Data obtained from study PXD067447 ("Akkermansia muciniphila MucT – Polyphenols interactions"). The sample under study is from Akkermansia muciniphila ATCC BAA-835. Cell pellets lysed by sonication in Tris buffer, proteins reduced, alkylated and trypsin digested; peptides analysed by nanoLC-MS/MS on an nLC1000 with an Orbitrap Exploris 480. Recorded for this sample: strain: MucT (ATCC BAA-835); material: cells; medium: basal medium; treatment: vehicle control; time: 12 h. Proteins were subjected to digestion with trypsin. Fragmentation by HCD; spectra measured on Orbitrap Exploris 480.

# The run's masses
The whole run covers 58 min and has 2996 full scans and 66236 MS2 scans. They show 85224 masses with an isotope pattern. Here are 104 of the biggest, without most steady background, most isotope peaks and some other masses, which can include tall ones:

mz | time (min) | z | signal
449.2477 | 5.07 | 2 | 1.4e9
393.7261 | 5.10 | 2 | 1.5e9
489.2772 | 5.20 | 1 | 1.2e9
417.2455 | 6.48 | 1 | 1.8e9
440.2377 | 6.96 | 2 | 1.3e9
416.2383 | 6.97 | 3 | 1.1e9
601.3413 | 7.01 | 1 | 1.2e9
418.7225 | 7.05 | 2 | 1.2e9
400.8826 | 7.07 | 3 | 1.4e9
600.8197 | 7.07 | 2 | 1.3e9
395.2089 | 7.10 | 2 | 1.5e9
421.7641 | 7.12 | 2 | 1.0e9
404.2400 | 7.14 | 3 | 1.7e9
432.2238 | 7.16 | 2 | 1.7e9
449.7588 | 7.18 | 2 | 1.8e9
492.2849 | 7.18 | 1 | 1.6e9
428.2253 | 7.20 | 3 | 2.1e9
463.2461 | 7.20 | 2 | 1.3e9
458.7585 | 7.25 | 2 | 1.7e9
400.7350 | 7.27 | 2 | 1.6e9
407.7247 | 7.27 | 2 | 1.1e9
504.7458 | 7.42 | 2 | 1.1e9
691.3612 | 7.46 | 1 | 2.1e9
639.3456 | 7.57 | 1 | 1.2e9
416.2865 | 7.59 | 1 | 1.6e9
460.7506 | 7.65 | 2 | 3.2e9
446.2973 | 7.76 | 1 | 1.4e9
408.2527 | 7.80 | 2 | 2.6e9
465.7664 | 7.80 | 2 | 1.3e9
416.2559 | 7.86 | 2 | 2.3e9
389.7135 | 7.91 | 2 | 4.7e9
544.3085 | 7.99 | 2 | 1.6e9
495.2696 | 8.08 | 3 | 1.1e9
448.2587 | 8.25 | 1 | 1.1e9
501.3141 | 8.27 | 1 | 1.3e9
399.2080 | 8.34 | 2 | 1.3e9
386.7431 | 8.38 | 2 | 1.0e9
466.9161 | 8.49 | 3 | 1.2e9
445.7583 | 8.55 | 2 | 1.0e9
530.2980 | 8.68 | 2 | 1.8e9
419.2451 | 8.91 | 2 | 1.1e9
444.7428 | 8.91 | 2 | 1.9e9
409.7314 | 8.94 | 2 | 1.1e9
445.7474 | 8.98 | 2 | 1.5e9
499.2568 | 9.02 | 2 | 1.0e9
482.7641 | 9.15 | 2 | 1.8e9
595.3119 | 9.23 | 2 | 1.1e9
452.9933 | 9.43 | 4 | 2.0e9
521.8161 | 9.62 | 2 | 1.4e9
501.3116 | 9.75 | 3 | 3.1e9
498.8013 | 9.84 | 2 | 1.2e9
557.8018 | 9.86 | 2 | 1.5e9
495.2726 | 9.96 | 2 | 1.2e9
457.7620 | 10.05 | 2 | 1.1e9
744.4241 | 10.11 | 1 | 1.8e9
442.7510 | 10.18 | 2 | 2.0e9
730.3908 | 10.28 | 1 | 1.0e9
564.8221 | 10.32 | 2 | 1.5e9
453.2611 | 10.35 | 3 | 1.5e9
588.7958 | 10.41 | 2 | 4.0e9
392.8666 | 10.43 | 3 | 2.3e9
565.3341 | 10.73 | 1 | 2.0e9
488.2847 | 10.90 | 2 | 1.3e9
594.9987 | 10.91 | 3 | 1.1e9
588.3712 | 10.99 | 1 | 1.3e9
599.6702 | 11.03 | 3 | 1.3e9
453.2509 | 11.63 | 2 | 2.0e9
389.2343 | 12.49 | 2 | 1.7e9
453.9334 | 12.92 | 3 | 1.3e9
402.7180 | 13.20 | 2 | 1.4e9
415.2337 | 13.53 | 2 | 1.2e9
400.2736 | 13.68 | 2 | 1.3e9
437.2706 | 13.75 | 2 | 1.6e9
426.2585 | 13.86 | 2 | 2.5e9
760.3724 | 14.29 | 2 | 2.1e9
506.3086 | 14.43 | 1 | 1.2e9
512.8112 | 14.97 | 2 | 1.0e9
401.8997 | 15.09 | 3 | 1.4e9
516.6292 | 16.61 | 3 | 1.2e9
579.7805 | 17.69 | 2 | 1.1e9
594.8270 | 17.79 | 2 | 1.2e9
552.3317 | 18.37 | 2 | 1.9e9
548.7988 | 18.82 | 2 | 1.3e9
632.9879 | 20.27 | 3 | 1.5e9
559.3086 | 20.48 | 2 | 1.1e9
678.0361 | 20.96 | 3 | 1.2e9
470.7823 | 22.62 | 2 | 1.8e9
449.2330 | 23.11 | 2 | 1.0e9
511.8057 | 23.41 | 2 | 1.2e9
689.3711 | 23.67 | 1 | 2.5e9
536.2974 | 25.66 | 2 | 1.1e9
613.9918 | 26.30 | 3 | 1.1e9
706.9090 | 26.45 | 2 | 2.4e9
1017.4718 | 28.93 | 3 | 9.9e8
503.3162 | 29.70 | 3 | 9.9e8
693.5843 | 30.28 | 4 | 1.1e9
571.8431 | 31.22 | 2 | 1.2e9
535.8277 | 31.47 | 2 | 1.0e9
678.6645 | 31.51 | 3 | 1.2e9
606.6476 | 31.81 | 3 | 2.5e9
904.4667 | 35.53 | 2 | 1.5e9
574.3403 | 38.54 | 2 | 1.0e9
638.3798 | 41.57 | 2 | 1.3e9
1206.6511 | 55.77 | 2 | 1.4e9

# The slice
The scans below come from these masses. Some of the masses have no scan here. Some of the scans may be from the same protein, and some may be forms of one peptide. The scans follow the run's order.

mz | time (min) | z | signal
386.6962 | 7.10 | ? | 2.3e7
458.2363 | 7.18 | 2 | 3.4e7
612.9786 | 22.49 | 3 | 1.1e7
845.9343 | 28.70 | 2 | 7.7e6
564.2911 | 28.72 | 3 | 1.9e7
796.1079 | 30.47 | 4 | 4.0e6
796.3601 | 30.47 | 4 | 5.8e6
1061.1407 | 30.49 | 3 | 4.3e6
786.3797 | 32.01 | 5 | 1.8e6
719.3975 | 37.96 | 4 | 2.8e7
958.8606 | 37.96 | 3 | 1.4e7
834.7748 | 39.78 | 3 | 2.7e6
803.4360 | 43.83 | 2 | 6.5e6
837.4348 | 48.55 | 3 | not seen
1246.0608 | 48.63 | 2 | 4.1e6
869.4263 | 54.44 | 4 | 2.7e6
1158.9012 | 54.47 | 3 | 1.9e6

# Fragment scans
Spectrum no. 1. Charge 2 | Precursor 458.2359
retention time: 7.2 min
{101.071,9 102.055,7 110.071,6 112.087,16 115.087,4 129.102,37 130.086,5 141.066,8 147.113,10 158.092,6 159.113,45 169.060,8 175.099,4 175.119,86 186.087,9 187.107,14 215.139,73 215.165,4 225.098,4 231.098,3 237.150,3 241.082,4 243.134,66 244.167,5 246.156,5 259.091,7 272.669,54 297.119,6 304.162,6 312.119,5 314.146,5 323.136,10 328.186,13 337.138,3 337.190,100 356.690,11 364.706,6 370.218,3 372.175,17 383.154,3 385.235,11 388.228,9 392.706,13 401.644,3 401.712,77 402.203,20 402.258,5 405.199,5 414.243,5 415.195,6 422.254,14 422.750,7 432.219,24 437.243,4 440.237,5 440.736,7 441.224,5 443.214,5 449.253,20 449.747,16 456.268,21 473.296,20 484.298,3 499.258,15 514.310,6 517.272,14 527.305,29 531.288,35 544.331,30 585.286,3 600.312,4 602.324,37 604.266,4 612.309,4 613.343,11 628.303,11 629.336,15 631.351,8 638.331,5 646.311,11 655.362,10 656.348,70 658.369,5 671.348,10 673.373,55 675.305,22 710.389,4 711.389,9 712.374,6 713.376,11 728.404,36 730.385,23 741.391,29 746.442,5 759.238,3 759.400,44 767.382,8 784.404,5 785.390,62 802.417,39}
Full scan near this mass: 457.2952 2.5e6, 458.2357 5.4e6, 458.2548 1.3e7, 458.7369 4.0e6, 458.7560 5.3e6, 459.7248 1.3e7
Hits:
* ANQAVQER (high, 99%)
Interpreted peaks: [(101.071, "Q immonium"), (102.055, "E immonium"), (112.087, "R-NH3 immonium"), (158.092, "a2"), (169.060, "b2-NH3"), (175.119, "y1"), (186.087, "b2"), (297.119, "b3-NH3"), (304.162, "y2"), (314.146, "b3"), (356.690, "y6-H2O++"), (415.195, "y3-NH3"), (432.219, "y3"), (531.288, "y4"), (602.324, "y5"), (612.309, "b6"), (712.374, "y6-H2O"), (730.385, "y6")]
Probably co-isolated: IEEAAARR, 2+, precursor 458.25. Ions: b2 243.134, b3 372.175, y3 402.258, b4 443.214, y4 473.296, y5 544.331, b6 585.286, y6 673.373, b7 741.391, y7 802.417

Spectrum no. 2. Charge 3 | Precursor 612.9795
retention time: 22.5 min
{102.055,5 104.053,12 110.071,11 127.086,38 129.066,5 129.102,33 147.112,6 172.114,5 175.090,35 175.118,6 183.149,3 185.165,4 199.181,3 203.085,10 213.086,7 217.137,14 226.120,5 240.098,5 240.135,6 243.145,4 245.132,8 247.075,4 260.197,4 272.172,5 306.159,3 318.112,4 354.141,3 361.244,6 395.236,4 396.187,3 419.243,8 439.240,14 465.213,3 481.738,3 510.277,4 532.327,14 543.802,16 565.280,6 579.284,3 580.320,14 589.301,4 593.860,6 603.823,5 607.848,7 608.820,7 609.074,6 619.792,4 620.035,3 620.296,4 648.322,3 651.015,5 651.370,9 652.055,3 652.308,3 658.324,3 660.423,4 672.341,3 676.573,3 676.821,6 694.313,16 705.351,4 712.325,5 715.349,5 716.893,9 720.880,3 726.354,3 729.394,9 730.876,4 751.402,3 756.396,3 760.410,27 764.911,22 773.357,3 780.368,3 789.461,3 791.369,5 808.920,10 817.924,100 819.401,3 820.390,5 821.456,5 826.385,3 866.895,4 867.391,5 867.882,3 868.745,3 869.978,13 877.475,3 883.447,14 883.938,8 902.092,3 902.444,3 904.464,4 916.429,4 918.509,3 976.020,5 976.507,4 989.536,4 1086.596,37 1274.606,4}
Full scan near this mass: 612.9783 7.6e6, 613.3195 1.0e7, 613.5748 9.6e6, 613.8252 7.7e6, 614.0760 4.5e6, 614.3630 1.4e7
Hits:
* AMDSMDLEREKGITIK (high, 99%)
Interpreted peaks: [(102.055, "E immonium"), (104.053, "M immonium"), (129.102, "y1-H2O"), (147.112, "y1"), (175.090, "a2"), (203.085, "b2"), (260.197, "y2"), (318.112, "b3"), (361.244, "y3"), (589.301, "y15+++"), (593.860, "y10++"), (651.370, "y11++"), (716.893, "y12++"), (751.402, "y13-H2O++"), (760.410, "y13++"), (780.368, "b14-H2O++"), (808.920, "y14-H2O++"), (817.924, "y14++"), (883.447, "y15++")]
Probably co-isolated: EQNKPDPLANEKPAEEKLLMR, 4+, precursor 613.33. Ions: y1 175.118, y2 306.159, y3 419.243, y4 532.327, y5 660.423, b6 712.325, y6 789.461, y7 918.509, y9 1086.596

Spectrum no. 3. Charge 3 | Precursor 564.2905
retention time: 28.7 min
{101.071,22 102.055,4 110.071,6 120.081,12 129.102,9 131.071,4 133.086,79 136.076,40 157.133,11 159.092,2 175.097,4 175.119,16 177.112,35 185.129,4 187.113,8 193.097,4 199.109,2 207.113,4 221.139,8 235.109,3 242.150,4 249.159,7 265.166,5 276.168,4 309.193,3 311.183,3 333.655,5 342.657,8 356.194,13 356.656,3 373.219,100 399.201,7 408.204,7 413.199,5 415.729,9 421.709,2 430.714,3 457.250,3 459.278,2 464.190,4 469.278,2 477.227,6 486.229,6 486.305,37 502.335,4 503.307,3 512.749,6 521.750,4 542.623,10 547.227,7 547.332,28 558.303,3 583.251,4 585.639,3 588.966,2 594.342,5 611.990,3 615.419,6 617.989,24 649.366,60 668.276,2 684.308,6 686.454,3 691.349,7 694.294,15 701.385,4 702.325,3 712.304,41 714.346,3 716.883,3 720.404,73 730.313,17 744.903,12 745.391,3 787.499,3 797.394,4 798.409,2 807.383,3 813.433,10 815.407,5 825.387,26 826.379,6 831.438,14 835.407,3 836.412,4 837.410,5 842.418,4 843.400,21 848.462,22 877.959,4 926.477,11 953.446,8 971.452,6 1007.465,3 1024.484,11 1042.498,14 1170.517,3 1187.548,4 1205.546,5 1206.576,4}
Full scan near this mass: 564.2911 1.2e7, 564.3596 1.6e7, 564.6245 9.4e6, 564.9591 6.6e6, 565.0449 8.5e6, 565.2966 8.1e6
Hits:
* EGTGHTFIQAYIPTR (high, 99%)
Interpreted peaks: [(101.071, "Q immonium"), (102.055, "a1"), (110.071, "H immonium"), (120.081, "F immonium"), (136.076, "Y immonium"), (175.119, "y1"), (187.113, "y3++"), (199.109, "PT internal"), (207.113, "AY-CO internal"), (235.109, "AY internal"), (242.150, "IQ internal"), (276.168, "y2"), (356.194, "y3-NH3"), (356.656, "b7-H2O++"), (373.219, "y3"), (413.199, "b8-H2O++"), (415.729, "y7-H2O++"), (464.190, "b5-H2O"), (469.278, "y4-NH3"), (477.227, "b9-H2O++"), (486.229, "b9++"), (486.305, "y4"), (512.749, "b10-H2O++"), (521.750, "b10++"), (583.251, "b6"), (649.366, "y5"), (702.325, "a7"), (712.304, "b7-H2O"), (720.404, "y6"), (730.313, "b7"), (815.407, "a8"), (825.387, "b8-H2O"), (831.438, "y7-NH3"), (843.400, "b8"), (848.462, "y7"), (953.446, "b9-H2O"), (971.452, "b9"), (1024.484, "b10-H2O"), (1042.498, "b10"), (1187.548, "b11-H2O"), (1205.546, "b11")]
Probably co-isolated: ADGPTALILTR, 2+, precursor 564.32. Ions: y4 502.335, y5 615.419, y6 686.454, y7 787.499

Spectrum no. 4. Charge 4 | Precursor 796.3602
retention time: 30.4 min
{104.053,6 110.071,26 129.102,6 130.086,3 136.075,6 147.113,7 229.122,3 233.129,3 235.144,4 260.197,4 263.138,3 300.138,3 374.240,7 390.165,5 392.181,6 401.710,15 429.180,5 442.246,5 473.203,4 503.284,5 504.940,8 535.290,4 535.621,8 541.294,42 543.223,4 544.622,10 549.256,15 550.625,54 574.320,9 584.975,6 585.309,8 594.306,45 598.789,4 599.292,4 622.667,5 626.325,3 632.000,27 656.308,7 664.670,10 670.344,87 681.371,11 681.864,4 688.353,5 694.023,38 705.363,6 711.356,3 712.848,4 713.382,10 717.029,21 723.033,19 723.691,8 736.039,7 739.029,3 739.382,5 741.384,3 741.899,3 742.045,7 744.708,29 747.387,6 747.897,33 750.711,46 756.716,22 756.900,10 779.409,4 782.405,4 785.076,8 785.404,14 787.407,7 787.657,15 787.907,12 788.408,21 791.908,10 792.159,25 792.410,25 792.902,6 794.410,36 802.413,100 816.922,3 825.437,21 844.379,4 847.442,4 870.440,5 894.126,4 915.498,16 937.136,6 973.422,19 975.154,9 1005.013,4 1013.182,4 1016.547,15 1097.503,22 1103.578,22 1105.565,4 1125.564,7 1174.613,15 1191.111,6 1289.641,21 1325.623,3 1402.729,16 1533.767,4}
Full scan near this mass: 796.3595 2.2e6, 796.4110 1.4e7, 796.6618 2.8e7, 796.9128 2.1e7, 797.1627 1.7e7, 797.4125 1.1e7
Hits:
* DENDRLTEPYETMYVEVPDEHANGVMK with an M+1 precursor (fairly high, 90%)
Interpreted peaks: [(104.053, "M immonium"), (110.071, "H immonium"), (129.102, "y1-H2O"), (130.086, "y1-NH3"), (136.075, "Y immonium"), (147.113, "y1"), (549.256, "y10++"), (598.789, "y11++"), (599.292, "y11++ 13C"), (712.848, "y13++"), (844.379, "b7"), (973.422, "b8"), (1097.503, "y10"), (1325.623, "y12")]

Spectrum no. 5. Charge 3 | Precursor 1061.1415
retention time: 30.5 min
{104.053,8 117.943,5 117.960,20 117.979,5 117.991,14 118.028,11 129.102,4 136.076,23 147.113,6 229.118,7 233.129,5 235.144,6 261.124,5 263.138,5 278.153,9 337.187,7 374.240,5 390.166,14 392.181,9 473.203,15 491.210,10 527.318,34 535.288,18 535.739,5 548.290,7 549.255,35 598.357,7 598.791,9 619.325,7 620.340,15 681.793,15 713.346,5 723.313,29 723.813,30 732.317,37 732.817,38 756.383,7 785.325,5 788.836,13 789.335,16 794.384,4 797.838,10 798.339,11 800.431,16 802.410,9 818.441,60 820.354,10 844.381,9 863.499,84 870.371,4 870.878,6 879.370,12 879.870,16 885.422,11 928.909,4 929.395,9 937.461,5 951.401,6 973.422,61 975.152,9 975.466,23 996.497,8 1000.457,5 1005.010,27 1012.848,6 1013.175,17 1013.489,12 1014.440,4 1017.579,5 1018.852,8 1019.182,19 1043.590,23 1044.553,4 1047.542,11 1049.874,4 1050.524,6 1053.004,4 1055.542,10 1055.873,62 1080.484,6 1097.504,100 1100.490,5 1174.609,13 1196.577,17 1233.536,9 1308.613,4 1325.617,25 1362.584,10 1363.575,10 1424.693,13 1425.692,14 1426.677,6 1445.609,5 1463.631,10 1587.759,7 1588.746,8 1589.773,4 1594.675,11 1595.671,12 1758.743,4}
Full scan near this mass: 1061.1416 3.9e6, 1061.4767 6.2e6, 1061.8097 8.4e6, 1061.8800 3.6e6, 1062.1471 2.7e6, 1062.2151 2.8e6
Hits:
* DENDRLTEPYETMYVEVPDEHANGVMK (high, 99%)
Interpreted peaks: [(104.053, "M immonium"), (129.102, "y1-H2O"), (136.076, "Y immonium"), (147.113, "y1"), (229.118, "VE internal"), (235.144, "YV-CO internal"), (261.124, "y2-NH3"), (263.138, "YV internal"), (278.153, "y2"), (390.166, "EPY internal"), (392.181, "YVE internal"), (535.739, "b9++"), (548.290, "y5"), (549.255, "y10++"), (598.791, "y11++"), (619.325, "y6"), (681.793, "b11++"), (723.313, "b12-H2O++"), (723.813, "b12-NH3++"), (732.317, "b12++"), (732.817, "b12++ 13C"), (756.383, "y7"), (788.836, "b13-H2O++"), (789.335, "b13-NH3++"), (794.384, "y14++"), (797.838, "b13++"), (798.339, "b13++ 13C"), (844.381, "b7"), (870.371, "b14-H2O++"), (870.878, "b14-H2O++ 13C"), (879.370, "b14++"), (879.870, "b14++ 13C"), (885.422, "y8"), (928.909, "b15++"), (973.422, "b8"), (1000.457, "y9"), (1080.484, "y10-NH3"), (1097.504, "y10"), (1196.577, "y11"), (1233.536, "b10"), (1325.617, "y12"), (1362.584, "b11"), (1363.575, "b11 13C"), (1424.693, "y13"), (1425.692, "y13 13C"), (1445.609, "b12-H2O"), (1463.631, "b12"), (1587.759, "y14"), (1594.675, "b13"), (1595.671, "b13 13C")]

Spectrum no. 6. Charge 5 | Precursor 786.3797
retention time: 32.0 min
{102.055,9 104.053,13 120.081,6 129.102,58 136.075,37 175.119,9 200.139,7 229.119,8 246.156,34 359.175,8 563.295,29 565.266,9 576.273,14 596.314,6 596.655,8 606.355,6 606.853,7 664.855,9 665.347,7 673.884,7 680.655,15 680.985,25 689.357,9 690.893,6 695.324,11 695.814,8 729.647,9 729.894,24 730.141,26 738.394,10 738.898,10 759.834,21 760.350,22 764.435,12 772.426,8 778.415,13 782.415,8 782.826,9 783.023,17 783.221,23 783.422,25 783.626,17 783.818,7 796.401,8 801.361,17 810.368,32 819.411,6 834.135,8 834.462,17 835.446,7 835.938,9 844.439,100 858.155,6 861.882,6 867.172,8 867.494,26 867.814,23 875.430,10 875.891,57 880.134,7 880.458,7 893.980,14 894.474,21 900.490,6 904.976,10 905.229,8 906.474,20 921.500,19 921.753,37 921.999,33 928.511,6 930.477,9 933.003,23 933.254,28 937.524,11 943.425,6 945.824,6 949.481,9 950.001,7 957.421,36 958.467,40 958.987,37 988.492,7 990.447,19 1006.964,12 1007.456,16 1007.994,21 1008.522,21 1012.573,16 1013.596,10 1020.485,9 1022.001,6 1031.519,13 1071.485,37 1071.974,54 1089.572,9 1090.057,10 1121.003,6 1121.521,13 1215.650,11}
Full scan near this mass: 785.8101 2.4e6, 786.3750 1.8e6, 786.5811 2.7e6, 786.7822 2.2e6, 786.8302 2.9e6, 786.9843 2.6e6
Hits:
* RDENDRLTEPYETMYVEVPDEHANGVMKLLHAR (fairly high, 90%)
Interpreted peaks: [(102.055, "E immonium"), (104.053, "M immonium"), (136.075, "Y immonium"), (175.119, "y1"), (246.156, "y2"), (563.295, "y15+++"), (565.266, "b9++"), (596.314, "y16+++"), (673.884, "y12++"), (695.324, "b11++"), (729.894, "y13-NH3++"), (738.394, "y13++"), (738.898, "y13++ 13C"), (759.834, "b12++"), (801.361, "b13-H2O++"), (810.368, "b13++"), (835.446, "y15-H2O++"), (835.938, "y15-NH3++"), (844.439, "y15++"), (875.891, "b14++"), (893.980, "y16++"), (894.474, "y16++ 13C"), (949.481, "y17-H2O++"), (957.421, "b15++"), (1006.964, "b16++"), (1071.485, "b17++"), (1089.572, "y19++"), (1121.003, "b18++")]

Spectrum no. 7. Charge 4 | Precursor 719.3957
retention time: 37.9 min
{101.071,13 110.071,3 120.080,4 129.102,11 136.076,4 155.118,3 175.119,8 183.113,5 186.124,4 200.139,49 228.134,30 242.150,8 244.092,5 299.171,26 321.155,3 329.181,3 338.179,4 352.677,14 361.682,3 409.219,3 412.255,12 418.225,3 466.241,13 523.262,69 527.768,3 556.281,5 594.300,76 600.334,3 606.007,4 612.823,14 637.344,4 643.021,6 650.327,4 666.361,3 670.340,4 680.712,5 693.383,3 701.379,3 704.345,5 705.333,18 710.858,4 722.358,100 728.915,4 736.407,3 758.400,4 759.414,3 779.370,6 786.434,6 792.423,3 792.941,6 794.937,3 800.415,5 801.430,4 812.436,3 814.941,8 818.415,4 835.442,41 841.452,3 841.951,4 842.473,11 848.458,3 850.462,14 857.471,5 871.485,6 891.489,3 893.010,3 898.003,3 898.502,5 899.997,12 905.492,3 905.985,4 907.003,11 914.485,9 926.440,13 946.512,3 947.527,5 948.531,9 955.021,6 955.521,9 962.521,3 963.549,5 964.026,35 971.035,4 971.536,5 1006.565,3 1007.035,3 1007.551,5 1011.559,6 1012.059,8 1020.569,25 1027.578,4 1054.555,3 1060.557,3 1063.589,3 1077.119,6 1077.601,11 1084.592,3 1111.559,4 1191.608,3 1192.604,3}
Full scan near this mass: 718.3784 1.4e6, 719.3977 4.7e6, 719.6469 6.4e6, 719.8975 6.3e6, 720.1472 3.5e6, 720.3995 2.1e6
Hits:
* NLAIIAHVDHGKTTLVDQLLQAGGAYR (high, 99%)
Interpreted peaks: [(101.071, "Q immonium"), (110.071, "H immonium"), (136.076, "Y immonium"), (175.119, "y1"), (186.124, "GK internal"), (200.139, "a2"), (228.134, "b2"), (242.150, "QL internal"), (244.092, "DQ internal"), (299.171, "b3"), (321.155, "y2-NH3"), (338.179, "y2"), (361.682, "y7++"), (409.219, "y3"), (412.255, "b4"), (418.225, "y8++"), (466.241, "y4"), (523.262, "y5"), (594.300, "y6"), (600.334, "b17+++"), (643.021, "b18+++"), (680.712, "b19+++"), (693.383, "y13-H2O++"), (705.333, "y7-NH3"), (722.358, "y7"), (736.407, "b14++"), (792.941, "b15++"), (818.415, "y8-NH3"), (835.442, "y8"), (842.473, "b16++"), (891.489, "b17-NH3++"), (899.997, "b17++"), (947.527, "b9"), (948.531, "y9"), (955.021, "b18-H2O++"), (955.521, "b18-NH3++"), (964.026, "b18++"), (1011.559, "b19-H2O++"), (1012.059, "b19-NH3++"), (1020.569, "b19++"), (1077.119, "b20++"), (1084.592, "b10"), (1191.608, "y11"), (1192.604, "y11 13C")]

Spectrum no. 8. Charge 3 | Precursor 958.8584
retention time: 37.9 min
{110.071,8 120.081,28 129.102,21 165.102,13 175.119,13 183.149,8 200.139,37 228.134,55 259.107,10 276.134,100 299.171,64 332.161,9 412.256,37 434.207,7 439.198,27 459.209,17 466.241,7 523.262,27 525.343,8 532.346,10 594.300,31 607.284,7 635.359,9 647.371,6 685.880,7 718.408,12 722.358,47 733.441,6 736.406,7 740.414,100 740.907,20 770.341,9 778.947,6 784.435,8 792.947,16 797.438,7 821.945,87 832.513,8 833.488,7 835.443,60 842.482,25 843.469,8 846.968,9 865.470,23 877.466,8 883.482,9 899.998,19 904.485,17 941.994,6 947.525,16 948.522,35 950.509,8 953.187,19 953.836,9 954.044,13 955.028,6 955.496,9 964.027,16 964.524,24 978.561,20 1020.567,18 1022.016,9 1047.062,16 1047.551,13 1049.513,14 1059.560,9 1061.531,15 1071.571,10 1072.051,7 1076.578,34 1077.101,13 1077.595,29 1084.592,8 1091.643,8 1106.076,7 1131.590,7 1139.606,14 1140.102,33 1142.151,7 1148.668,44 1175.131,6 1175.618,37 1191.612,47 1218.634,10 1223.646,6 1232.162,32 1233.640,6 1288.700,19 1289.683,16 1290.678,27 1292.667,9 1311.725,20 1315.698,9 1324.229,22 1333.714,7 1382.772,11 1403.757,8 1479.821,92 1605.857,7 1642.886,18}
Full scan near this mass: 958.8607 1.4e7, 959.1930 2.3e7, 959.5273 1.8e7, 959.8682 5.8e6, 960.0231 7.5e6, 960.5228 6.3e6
The same neutral mass as scan 7, at another charge and at about the same time. The peaks in common include scan 7's y1, y4, y5, y6, y7, y8, y9 and y11.
Hits:
* NLAIIAHVDHGKTTLVDQLLQAGGAYR (high, 99%)
Interpreted peaks: [(110.071, "H immonium"), (175.119, "y1"), (200.139, "a2"), (228.134, "b2"), (299.171, "b3"), (412.256, "b4"), (466.241, "y4"), (523.262, "y5"), (525.343, "b5"), (594.300, "y6"), (635.359, "b12++"), (685.880, "b13++"), (722.358, "y7"), (733.441, "b7"), (736.406, "b14++"), (784.435, "b15-NH3++"), (792.947, "b15++"), (832.513, "b8"), (833.488, "b16-H2O++"), (835.443, "y8"), (842.482, "b16++"), (899.998, "b17++"), (947.525, "b9"), (948.522, "y9"), (953.187, "precursor-NH3+++"), (955.028, "b18-H2O++"), (964.027, "b18++"), (964.524, "y18++"), (1020.567, "b19++"), (1059.560, "y10-NH3"), (1071.571, "y20++"), (1076.578, "y10"), (1077.101, "b20++"), (1077.595, "b20++ 13C"), (1084.592, "b10"), (1131.590, "y21-NH3++"), (1140.102, "y21++"), (1175.618, "y22++"), (1191.612, "y11"), (1223.646, "y23-NH3++"), (1232.162, "y23++"), (1288.700, "y24++"), (1290.678, "y12"), (1315.698, "y25-NH3++"), (1324.229, "y25++"), (1403.757, "y13"), (1605.857, "y15")]
Probably co-isolated: FQYPAYGLLFADKASVK, 2+, precursor 959.51. Ions: b2 276.134, b3 439.198, y5 532.346, b5 607.284, y6 647.371, y7 718.408, y9 978.561, y10 1091.643, y11 1148.668, y12 1311.725, y13 1382.772, y14 1479.821, y15 1642.886

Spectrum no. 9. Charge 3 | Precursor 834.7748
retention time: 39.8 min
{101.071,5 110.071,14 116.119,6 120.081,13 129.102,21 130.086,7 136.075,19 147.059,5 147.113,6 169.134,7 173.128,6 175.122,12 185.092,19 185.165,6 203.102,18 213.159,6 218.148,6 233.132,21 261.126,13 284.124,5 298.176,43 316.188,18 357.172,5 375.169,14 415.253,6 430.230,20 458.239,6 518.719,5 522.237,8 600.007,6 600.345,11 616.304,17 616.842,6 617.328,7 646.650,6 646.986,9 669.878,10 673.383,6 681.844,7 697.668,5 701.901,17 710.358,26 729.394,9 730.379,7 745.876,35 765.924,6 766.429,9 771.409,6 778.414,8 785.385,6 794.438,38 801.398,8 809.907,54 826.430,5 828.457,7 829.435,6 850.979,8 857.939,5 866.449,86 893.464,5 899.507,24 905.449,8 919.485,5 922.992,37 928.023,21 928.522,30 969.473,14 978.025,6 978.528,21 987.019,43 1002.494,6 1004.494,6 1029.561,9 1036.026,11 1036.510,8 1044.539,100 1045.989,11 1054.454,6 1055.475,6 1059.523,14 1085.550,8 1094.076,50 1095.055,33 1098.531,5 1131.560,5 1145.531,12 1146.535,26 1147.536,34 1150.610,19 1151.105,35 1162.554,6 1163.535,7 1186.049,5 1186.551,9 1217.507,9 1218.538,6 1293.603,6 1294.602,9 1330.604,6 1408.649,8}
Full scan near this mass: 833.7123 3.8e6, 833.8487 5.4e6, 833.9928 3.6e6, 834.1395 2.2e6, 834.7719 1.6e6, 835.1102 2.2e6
Hits:
* TTLVDQLLQAGGAYRANQAVQER (high, 99%)
Interpreted peaks: [(101.071, "Q immonium"), (136.075, "Y immonium"), (175.122, "y1"), (185.092, "b2-H2O"), (185.165, "LV-CO internal"), (203.102, "b2"), (213.159, "LV internal"), (298.176, "b3-H2O"), (316.188, "b3"), (415.253, "b4"), (458.239, "y8++"), (681.844, "y12++"), (710.358, "y13++"), (730.379, "y6"), (745.876, "y14++"), (794.438, "b15++"), (801.398, "y15-NH3++"), (809.907, "y15++"), (857.939, "y16-NH3++"), (866.449, "y16++"), (922.992, "y17++"), (978.025, "y18-H2O++"), (987.019, "y18++"), (1036.026, "y19-NH3++"), (1044.539, "y19++"), (1085.550, "y20-NH3++"), (1094.076, "y20++"), (1150.610, "y21++"), (1151.105, "y21++ 13C")]
Probably co-isolated: M[+15.9949]INFPVSDWMPDAK, 2+, precursor 833.89. Ions: y1 147.113, y2 218.148, b2 261.126, b3 375.169, y4 430.230, b4 522.237, y10 1145.531

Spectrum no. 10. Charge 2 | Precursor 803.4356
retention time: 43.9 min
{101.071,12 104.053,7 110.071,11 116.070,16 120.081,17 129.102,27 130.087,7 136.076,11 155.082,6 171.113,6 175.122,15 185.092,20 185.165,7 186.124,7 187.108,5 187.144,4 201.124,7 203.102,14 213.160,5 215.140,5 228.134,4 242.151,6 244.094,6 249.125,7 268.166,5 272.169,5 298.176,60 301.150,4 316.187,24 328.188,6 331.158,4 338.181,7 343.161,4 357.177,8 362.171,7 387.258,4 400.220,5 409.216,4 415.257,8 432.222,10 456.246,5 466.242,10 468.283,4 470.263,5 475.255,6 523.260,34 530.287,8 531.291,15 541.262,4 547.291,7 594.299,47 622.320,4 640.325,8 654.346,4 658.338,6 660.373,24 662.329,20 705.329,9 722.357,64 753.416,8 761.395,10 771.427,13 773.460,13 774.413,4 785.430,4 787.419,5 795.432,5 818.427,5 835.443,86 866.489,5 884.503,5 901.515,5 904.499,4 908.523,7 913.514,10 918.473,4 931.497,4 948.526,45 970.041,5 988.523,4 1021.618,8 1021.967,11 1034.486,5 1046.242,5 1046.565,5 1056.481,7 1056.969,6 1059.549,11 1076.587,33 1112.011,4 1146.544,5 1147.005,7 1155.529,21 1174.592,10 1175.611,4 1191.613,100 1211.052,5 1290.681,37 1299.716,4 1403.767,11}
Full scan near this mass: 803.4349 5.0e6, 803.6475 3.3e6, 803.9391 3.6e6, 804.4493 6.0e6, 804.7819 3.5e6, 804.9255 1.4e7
Relative to scan 9, this peptide measures about 896.45 Da lighter. The peaks in common include that scan's b2, b3, b4 and y1.
Hits:
* TTLVDQLLQAGGAYR (high, 99%)
Interpreted peaks: [(101.071, "Q immonium"), (136.076, "Y immonium"), (175.122, "y1"), (185.092, "b2-H2O"), (185.165, "LV-CO internal"), (187.144, "TL-CO internal"), (203.102, "b2"), (213.160, "LV internal"), (215.140, "TL internal"), (242.151, "QL internal"), (244.094, "DQ internal"), (298.176, "b3-H2O"), (316.187, "b3"), (328.188, "LVD internal"), (338.181, "y2"), (343.161, "VDQ internal"), (357.177, "DQL internal"), (387.258, "a4"), (409.216, "y3"), (415.257, "b4"), (456.246, "LVDQ internal"), (466.242, "y4"), (470.263, "DQLL internal"), (523.260, "y5"), (530.287, "b5"), (594.299, "y6"), (640.325, "b6-H2O"), (658.338, "b6"), (705.329, "y7-NH3"), (722.357, "y7"), (753.416, "b7-H2O"), (771.427, "b7"), (818.427, "y8-NH3"), (835.443, "y8"), (866.489, "b8-H2O"), (884.503, "b8"), (931.497, "y9-NH3"), (948.526, "y9"), (1059.549, "y10-NH3"), (1076.587, "y10"), (1174.592, "y11-NH3"), (1191.613, "y11"), (1290.681, "y12"), (1403.767, "y13")]

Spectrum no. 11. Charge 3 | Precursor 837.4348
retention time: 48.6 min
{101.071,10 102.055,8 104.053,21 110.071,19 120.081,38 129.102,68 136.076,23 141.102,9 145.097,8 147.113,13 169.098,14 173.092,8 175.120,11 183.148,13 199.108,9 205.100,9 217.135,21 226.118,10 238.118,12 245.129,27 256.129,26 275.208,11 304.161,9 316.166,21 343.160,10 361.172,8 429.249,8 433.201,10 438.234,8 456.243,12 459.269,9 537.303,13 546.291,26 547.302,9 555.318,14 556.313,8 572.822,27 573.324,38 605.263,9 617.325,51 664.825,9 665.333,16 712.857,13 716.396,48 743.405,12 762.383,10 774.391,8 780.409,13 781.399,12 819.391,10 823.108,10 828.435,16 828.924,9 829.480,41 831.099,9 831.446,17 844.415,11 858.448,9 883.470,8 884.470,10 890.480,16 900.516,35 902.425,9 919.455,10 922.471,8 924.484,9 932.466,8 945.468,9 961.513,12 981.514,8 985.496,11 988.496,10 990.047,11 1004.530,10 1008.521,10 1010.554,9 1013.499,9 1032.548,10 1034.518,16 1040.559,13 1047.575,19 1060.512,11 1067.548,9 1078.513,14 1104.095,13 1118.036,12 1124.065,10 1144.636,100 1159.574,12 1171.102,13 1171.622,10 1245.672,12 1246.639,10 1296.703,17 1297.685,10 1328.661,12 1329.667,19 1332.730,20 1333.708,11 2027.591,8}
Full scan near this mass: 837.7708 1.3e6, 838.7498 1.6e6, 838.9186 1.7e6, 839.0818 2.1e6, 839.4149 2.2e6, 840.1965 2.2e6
Hits:
* TTGTLVSMETGVSTPFALVALEER with an M+1 precursor (high, 99%)
Interpreted peaks: [(102.055, "E immonium"), (104.053, "M immonium"), (120.081, "F immonium"), (175.120, "y1"), (304.161, "y2"), (316.166, "PFA internal"), (343.160, "b4-H2O"), (361.172, "b4"), (429.249, "PFAL internal"), (433.201, "y3"), (456.243, "b5-H2O"), (546.291, "y4"), (555.318, "b6-H2O"), (572.822, "y10++"), (573.324, "b6"), (617.325, "y5"), (716.396, "y6"), (829.480, "y7"), (831.099, "precursor-H2O+++"), (900.516, "y8"), (902.425, "b9-H2O"), (1047.575, "y9"), (1060.512, "b11-H2O"), (1078.513, "b11"), (1144.636, "y10"), (1159.574, "b12-H2O"), (1245.672, "y11"), (1332.730, "y12")]

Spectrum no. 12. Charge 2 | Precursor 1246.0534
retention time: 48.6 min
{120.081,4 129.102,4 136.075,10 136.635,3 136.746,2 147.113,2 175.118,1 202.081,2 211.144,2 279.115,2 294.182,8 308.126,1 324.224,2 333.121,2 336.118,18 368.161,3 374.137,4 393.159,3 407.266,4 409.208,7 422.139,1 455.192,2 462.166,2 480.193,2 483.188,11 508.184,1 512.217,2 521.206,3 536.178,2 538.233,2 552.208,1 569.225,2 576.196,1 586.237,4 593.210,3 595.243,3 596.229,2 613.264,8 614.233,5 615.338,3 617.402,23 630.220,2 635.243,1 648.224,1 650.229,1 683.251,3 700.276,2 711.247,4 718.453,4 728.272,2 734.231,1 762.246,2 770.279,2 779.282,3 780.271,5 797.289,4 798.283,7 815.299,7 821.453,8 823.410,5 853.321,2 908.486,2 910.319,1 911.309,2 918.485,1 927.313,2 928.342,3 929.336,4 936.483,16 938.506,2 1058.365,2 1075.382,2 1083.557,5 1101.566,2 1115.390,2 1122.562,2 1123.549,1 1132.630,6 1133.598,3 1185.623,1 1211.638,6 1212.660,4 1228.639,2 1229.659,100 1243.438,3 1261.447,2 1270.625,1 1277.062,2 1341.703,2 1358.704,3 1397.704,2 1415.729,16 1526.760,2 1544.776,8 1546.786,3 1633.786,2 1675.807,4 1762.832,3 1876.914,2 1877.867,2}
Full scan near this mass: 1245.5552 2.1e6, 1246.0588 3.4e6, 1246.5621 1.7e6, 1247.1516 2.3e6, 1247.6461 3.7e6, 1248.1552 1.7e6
Hits:
* DGYFMNSMEGEPPVDCTPLLFK with an M+1 precursor (high, 99%)
Interpreted peaks: [(120.081, "F immonium"), (129.102, "y1-H2O"), (136.075, "Y immonium"), (147.113, "y1"), (202.081, "NS internal"), (211.144, "PL internal"), (279.115, "FM internal"), (294.182, "y2"), (308.126, "a3"), (333.121, "MNS internal"), (336.118, "b3"), (368.161, "GYF internal"), (393.159, "FMN internal"), (407.266, "y3"), (409.208, "PPVD internal"), (455.192, "a4"), (462.166, "NSME internal"), (480.193, "FMNS internal"), (483.188, "b4"), (512.217, "PPVDC internal"), (586.237, "a5"), (613.264, "PPVDCT internal"), (614.233, "b5"), (615.338, "y11++"), (617.402, "y5"), (700.276, "a6"), (711.247, "b6-NH3"), (718.453, "y6"), (728.272, "b6"), (797.289, "b7-H2O"), (798.283, "b7-NH3"), (815.299, "b7"), (821.453, "y7"), (918.485, "y8-H2O"), (928.342, "b8-H2O"), (936.483, "y8"), (1058.365, "b9-NH3"), (1075.382, "b9"), (1115.390, "b10-NH3"), (1211.638, "y11-H2O"), (1229.659, "y11"), (1243.438, "b11-H2O"), (1261.447, "b11"), (1358.704, "y12"), (1397.704, "y13-H2O"), (1415.729, "y13"), (1526.760, "y14-H2O"), (1544.776, "y14"), (1675.807, "y15"), (1762.832, "y16"), (1876.914, "y17")]

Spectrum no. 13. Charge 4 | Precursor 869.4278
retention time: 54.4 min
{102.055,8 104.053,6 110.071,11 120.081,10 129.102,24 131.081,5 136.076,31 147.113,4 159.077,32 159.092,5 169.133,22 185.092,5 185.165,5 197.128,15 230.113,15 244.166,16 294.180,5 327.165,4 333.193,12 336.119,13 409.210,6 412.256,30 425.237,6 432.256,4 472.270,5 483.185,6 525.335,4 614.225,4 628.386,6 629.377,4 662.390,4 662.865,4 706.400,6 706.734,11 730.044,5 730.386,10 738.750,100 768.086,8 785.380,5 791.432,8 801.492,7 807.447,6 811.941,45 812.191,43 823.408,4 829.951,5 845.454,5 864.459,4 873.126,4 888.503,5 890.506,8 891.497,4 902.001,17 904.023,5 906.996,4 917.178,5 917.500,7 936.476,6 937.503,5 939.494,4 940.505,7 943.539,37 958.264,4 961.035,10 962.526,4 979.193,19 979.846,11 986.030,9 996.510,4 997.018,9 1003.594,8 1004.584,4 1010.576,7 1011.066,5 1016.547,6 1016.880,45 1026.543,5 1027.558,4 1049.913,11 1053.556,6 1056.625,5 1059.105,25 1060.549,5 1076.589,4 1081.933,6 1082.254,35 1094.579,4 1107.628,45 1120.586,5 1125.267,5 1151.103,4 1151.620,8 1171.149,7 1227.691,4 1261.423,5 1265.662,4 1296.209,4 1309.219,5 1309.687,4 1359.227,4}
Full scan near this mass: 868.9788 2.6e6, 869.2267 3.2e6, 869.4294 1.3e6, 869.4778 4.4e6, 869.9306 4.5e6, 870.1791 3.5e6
Hits:
* DGYFMNSMEGEPPVDCTPLLFKIVEHIPAPK (high, 99%)
Interpreted peaks: [(102.055, "E immonium"), (104.053, "M immonium"), (110.071, "H immonium"), (120.081, "F immonium"), (129.102, "y1-H2O"), (136.076, "Y immonium"), (147.113, "y1"), (244.166, "y2"), (294.180, "PPV internal"), (336.119, "b3"), (409.210, "PPVD internal"), (412.256, "y4"), (483.185, "b4"), (525.335, "y5"), (614.225, "b5"), (662.390, "y6"), (706.400, "y19+++"), (706.734, "y19+++ 13C"), (738.750, "y20+++"), (791.432, "y7"), (801.492, "y14++"), (890.506, "y8"), (961.035, "y17++"), (1003.594, "y9"), (1010.576, "y18++"), (1059.105, "y19++"), (1107.628, "y20++")]

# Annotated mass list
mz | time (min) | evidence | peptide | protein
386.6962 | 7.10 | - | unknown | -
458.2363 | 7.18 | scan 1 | ANQAVQER | bipA
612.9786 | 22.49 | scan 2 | AMDSMDLEREKGITIK | bipA
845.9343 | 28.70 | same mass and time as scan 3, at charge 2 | EGTGHTFIQAYIPTR | bipA
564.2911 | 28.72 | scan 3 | EGTGHTFIQAYIPTR | bipA
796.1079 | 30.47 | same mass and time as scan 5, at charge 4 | DENDRLTEPYETMYVEVPDEHANGVMK | bipA
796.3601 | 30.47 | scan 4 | DENDRLTEPYETMYVEVPDEHANGVMK with an M+1 precursor | bipA
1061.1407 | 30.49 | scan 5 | DENDRLTEPYETMYVEVPDEHANGVMK | bipA
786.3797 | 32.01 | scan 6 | RDENDRLTEPYETMYVEVPDEHANGVMKLLHAR | bipA
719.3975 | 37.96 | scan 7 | NLAIIAHVDHGKTTLVDQLLQAGGAYR | bipA
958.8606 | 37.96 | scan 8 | NLAIIAHVDHGKTTLVDQLLQAGGAYR | bipA
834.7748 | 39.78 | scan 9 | TTLVDQLLQAGGAYRANQAVQER | bipA
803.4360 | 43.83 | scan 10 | TTLVDQLLQAGGAYR | bipA
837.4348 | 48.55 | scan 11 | TTGTLVSMETGVSTPFALVALEER with an M+1 precursor | bipA
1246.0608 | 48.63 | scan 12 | DGYFMNSMEGEPPVDCTPLLFK with an M+1 precursor | bipA
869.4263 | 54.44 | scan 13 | DGYFMNSMEGEPPVDCTPLLFKIVEHIPAPK | bipA
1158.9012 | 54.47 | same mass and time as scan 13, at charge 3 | DGYFMNSMEGEPPVDCTPLLFKIVEHIPAPK | bipA

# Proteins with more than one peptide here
- Scans 1, 2, 3, 4, 5, 6, 7, 8, 9, 10, 11, 12 and 13: 11 peptides of Large ribosomal subunit assembly factor BipA (bipA, B2UQ24). These scans cover residues 9-59, 171-201, 395-427, 438-452 and 489-512 of its 611 residues.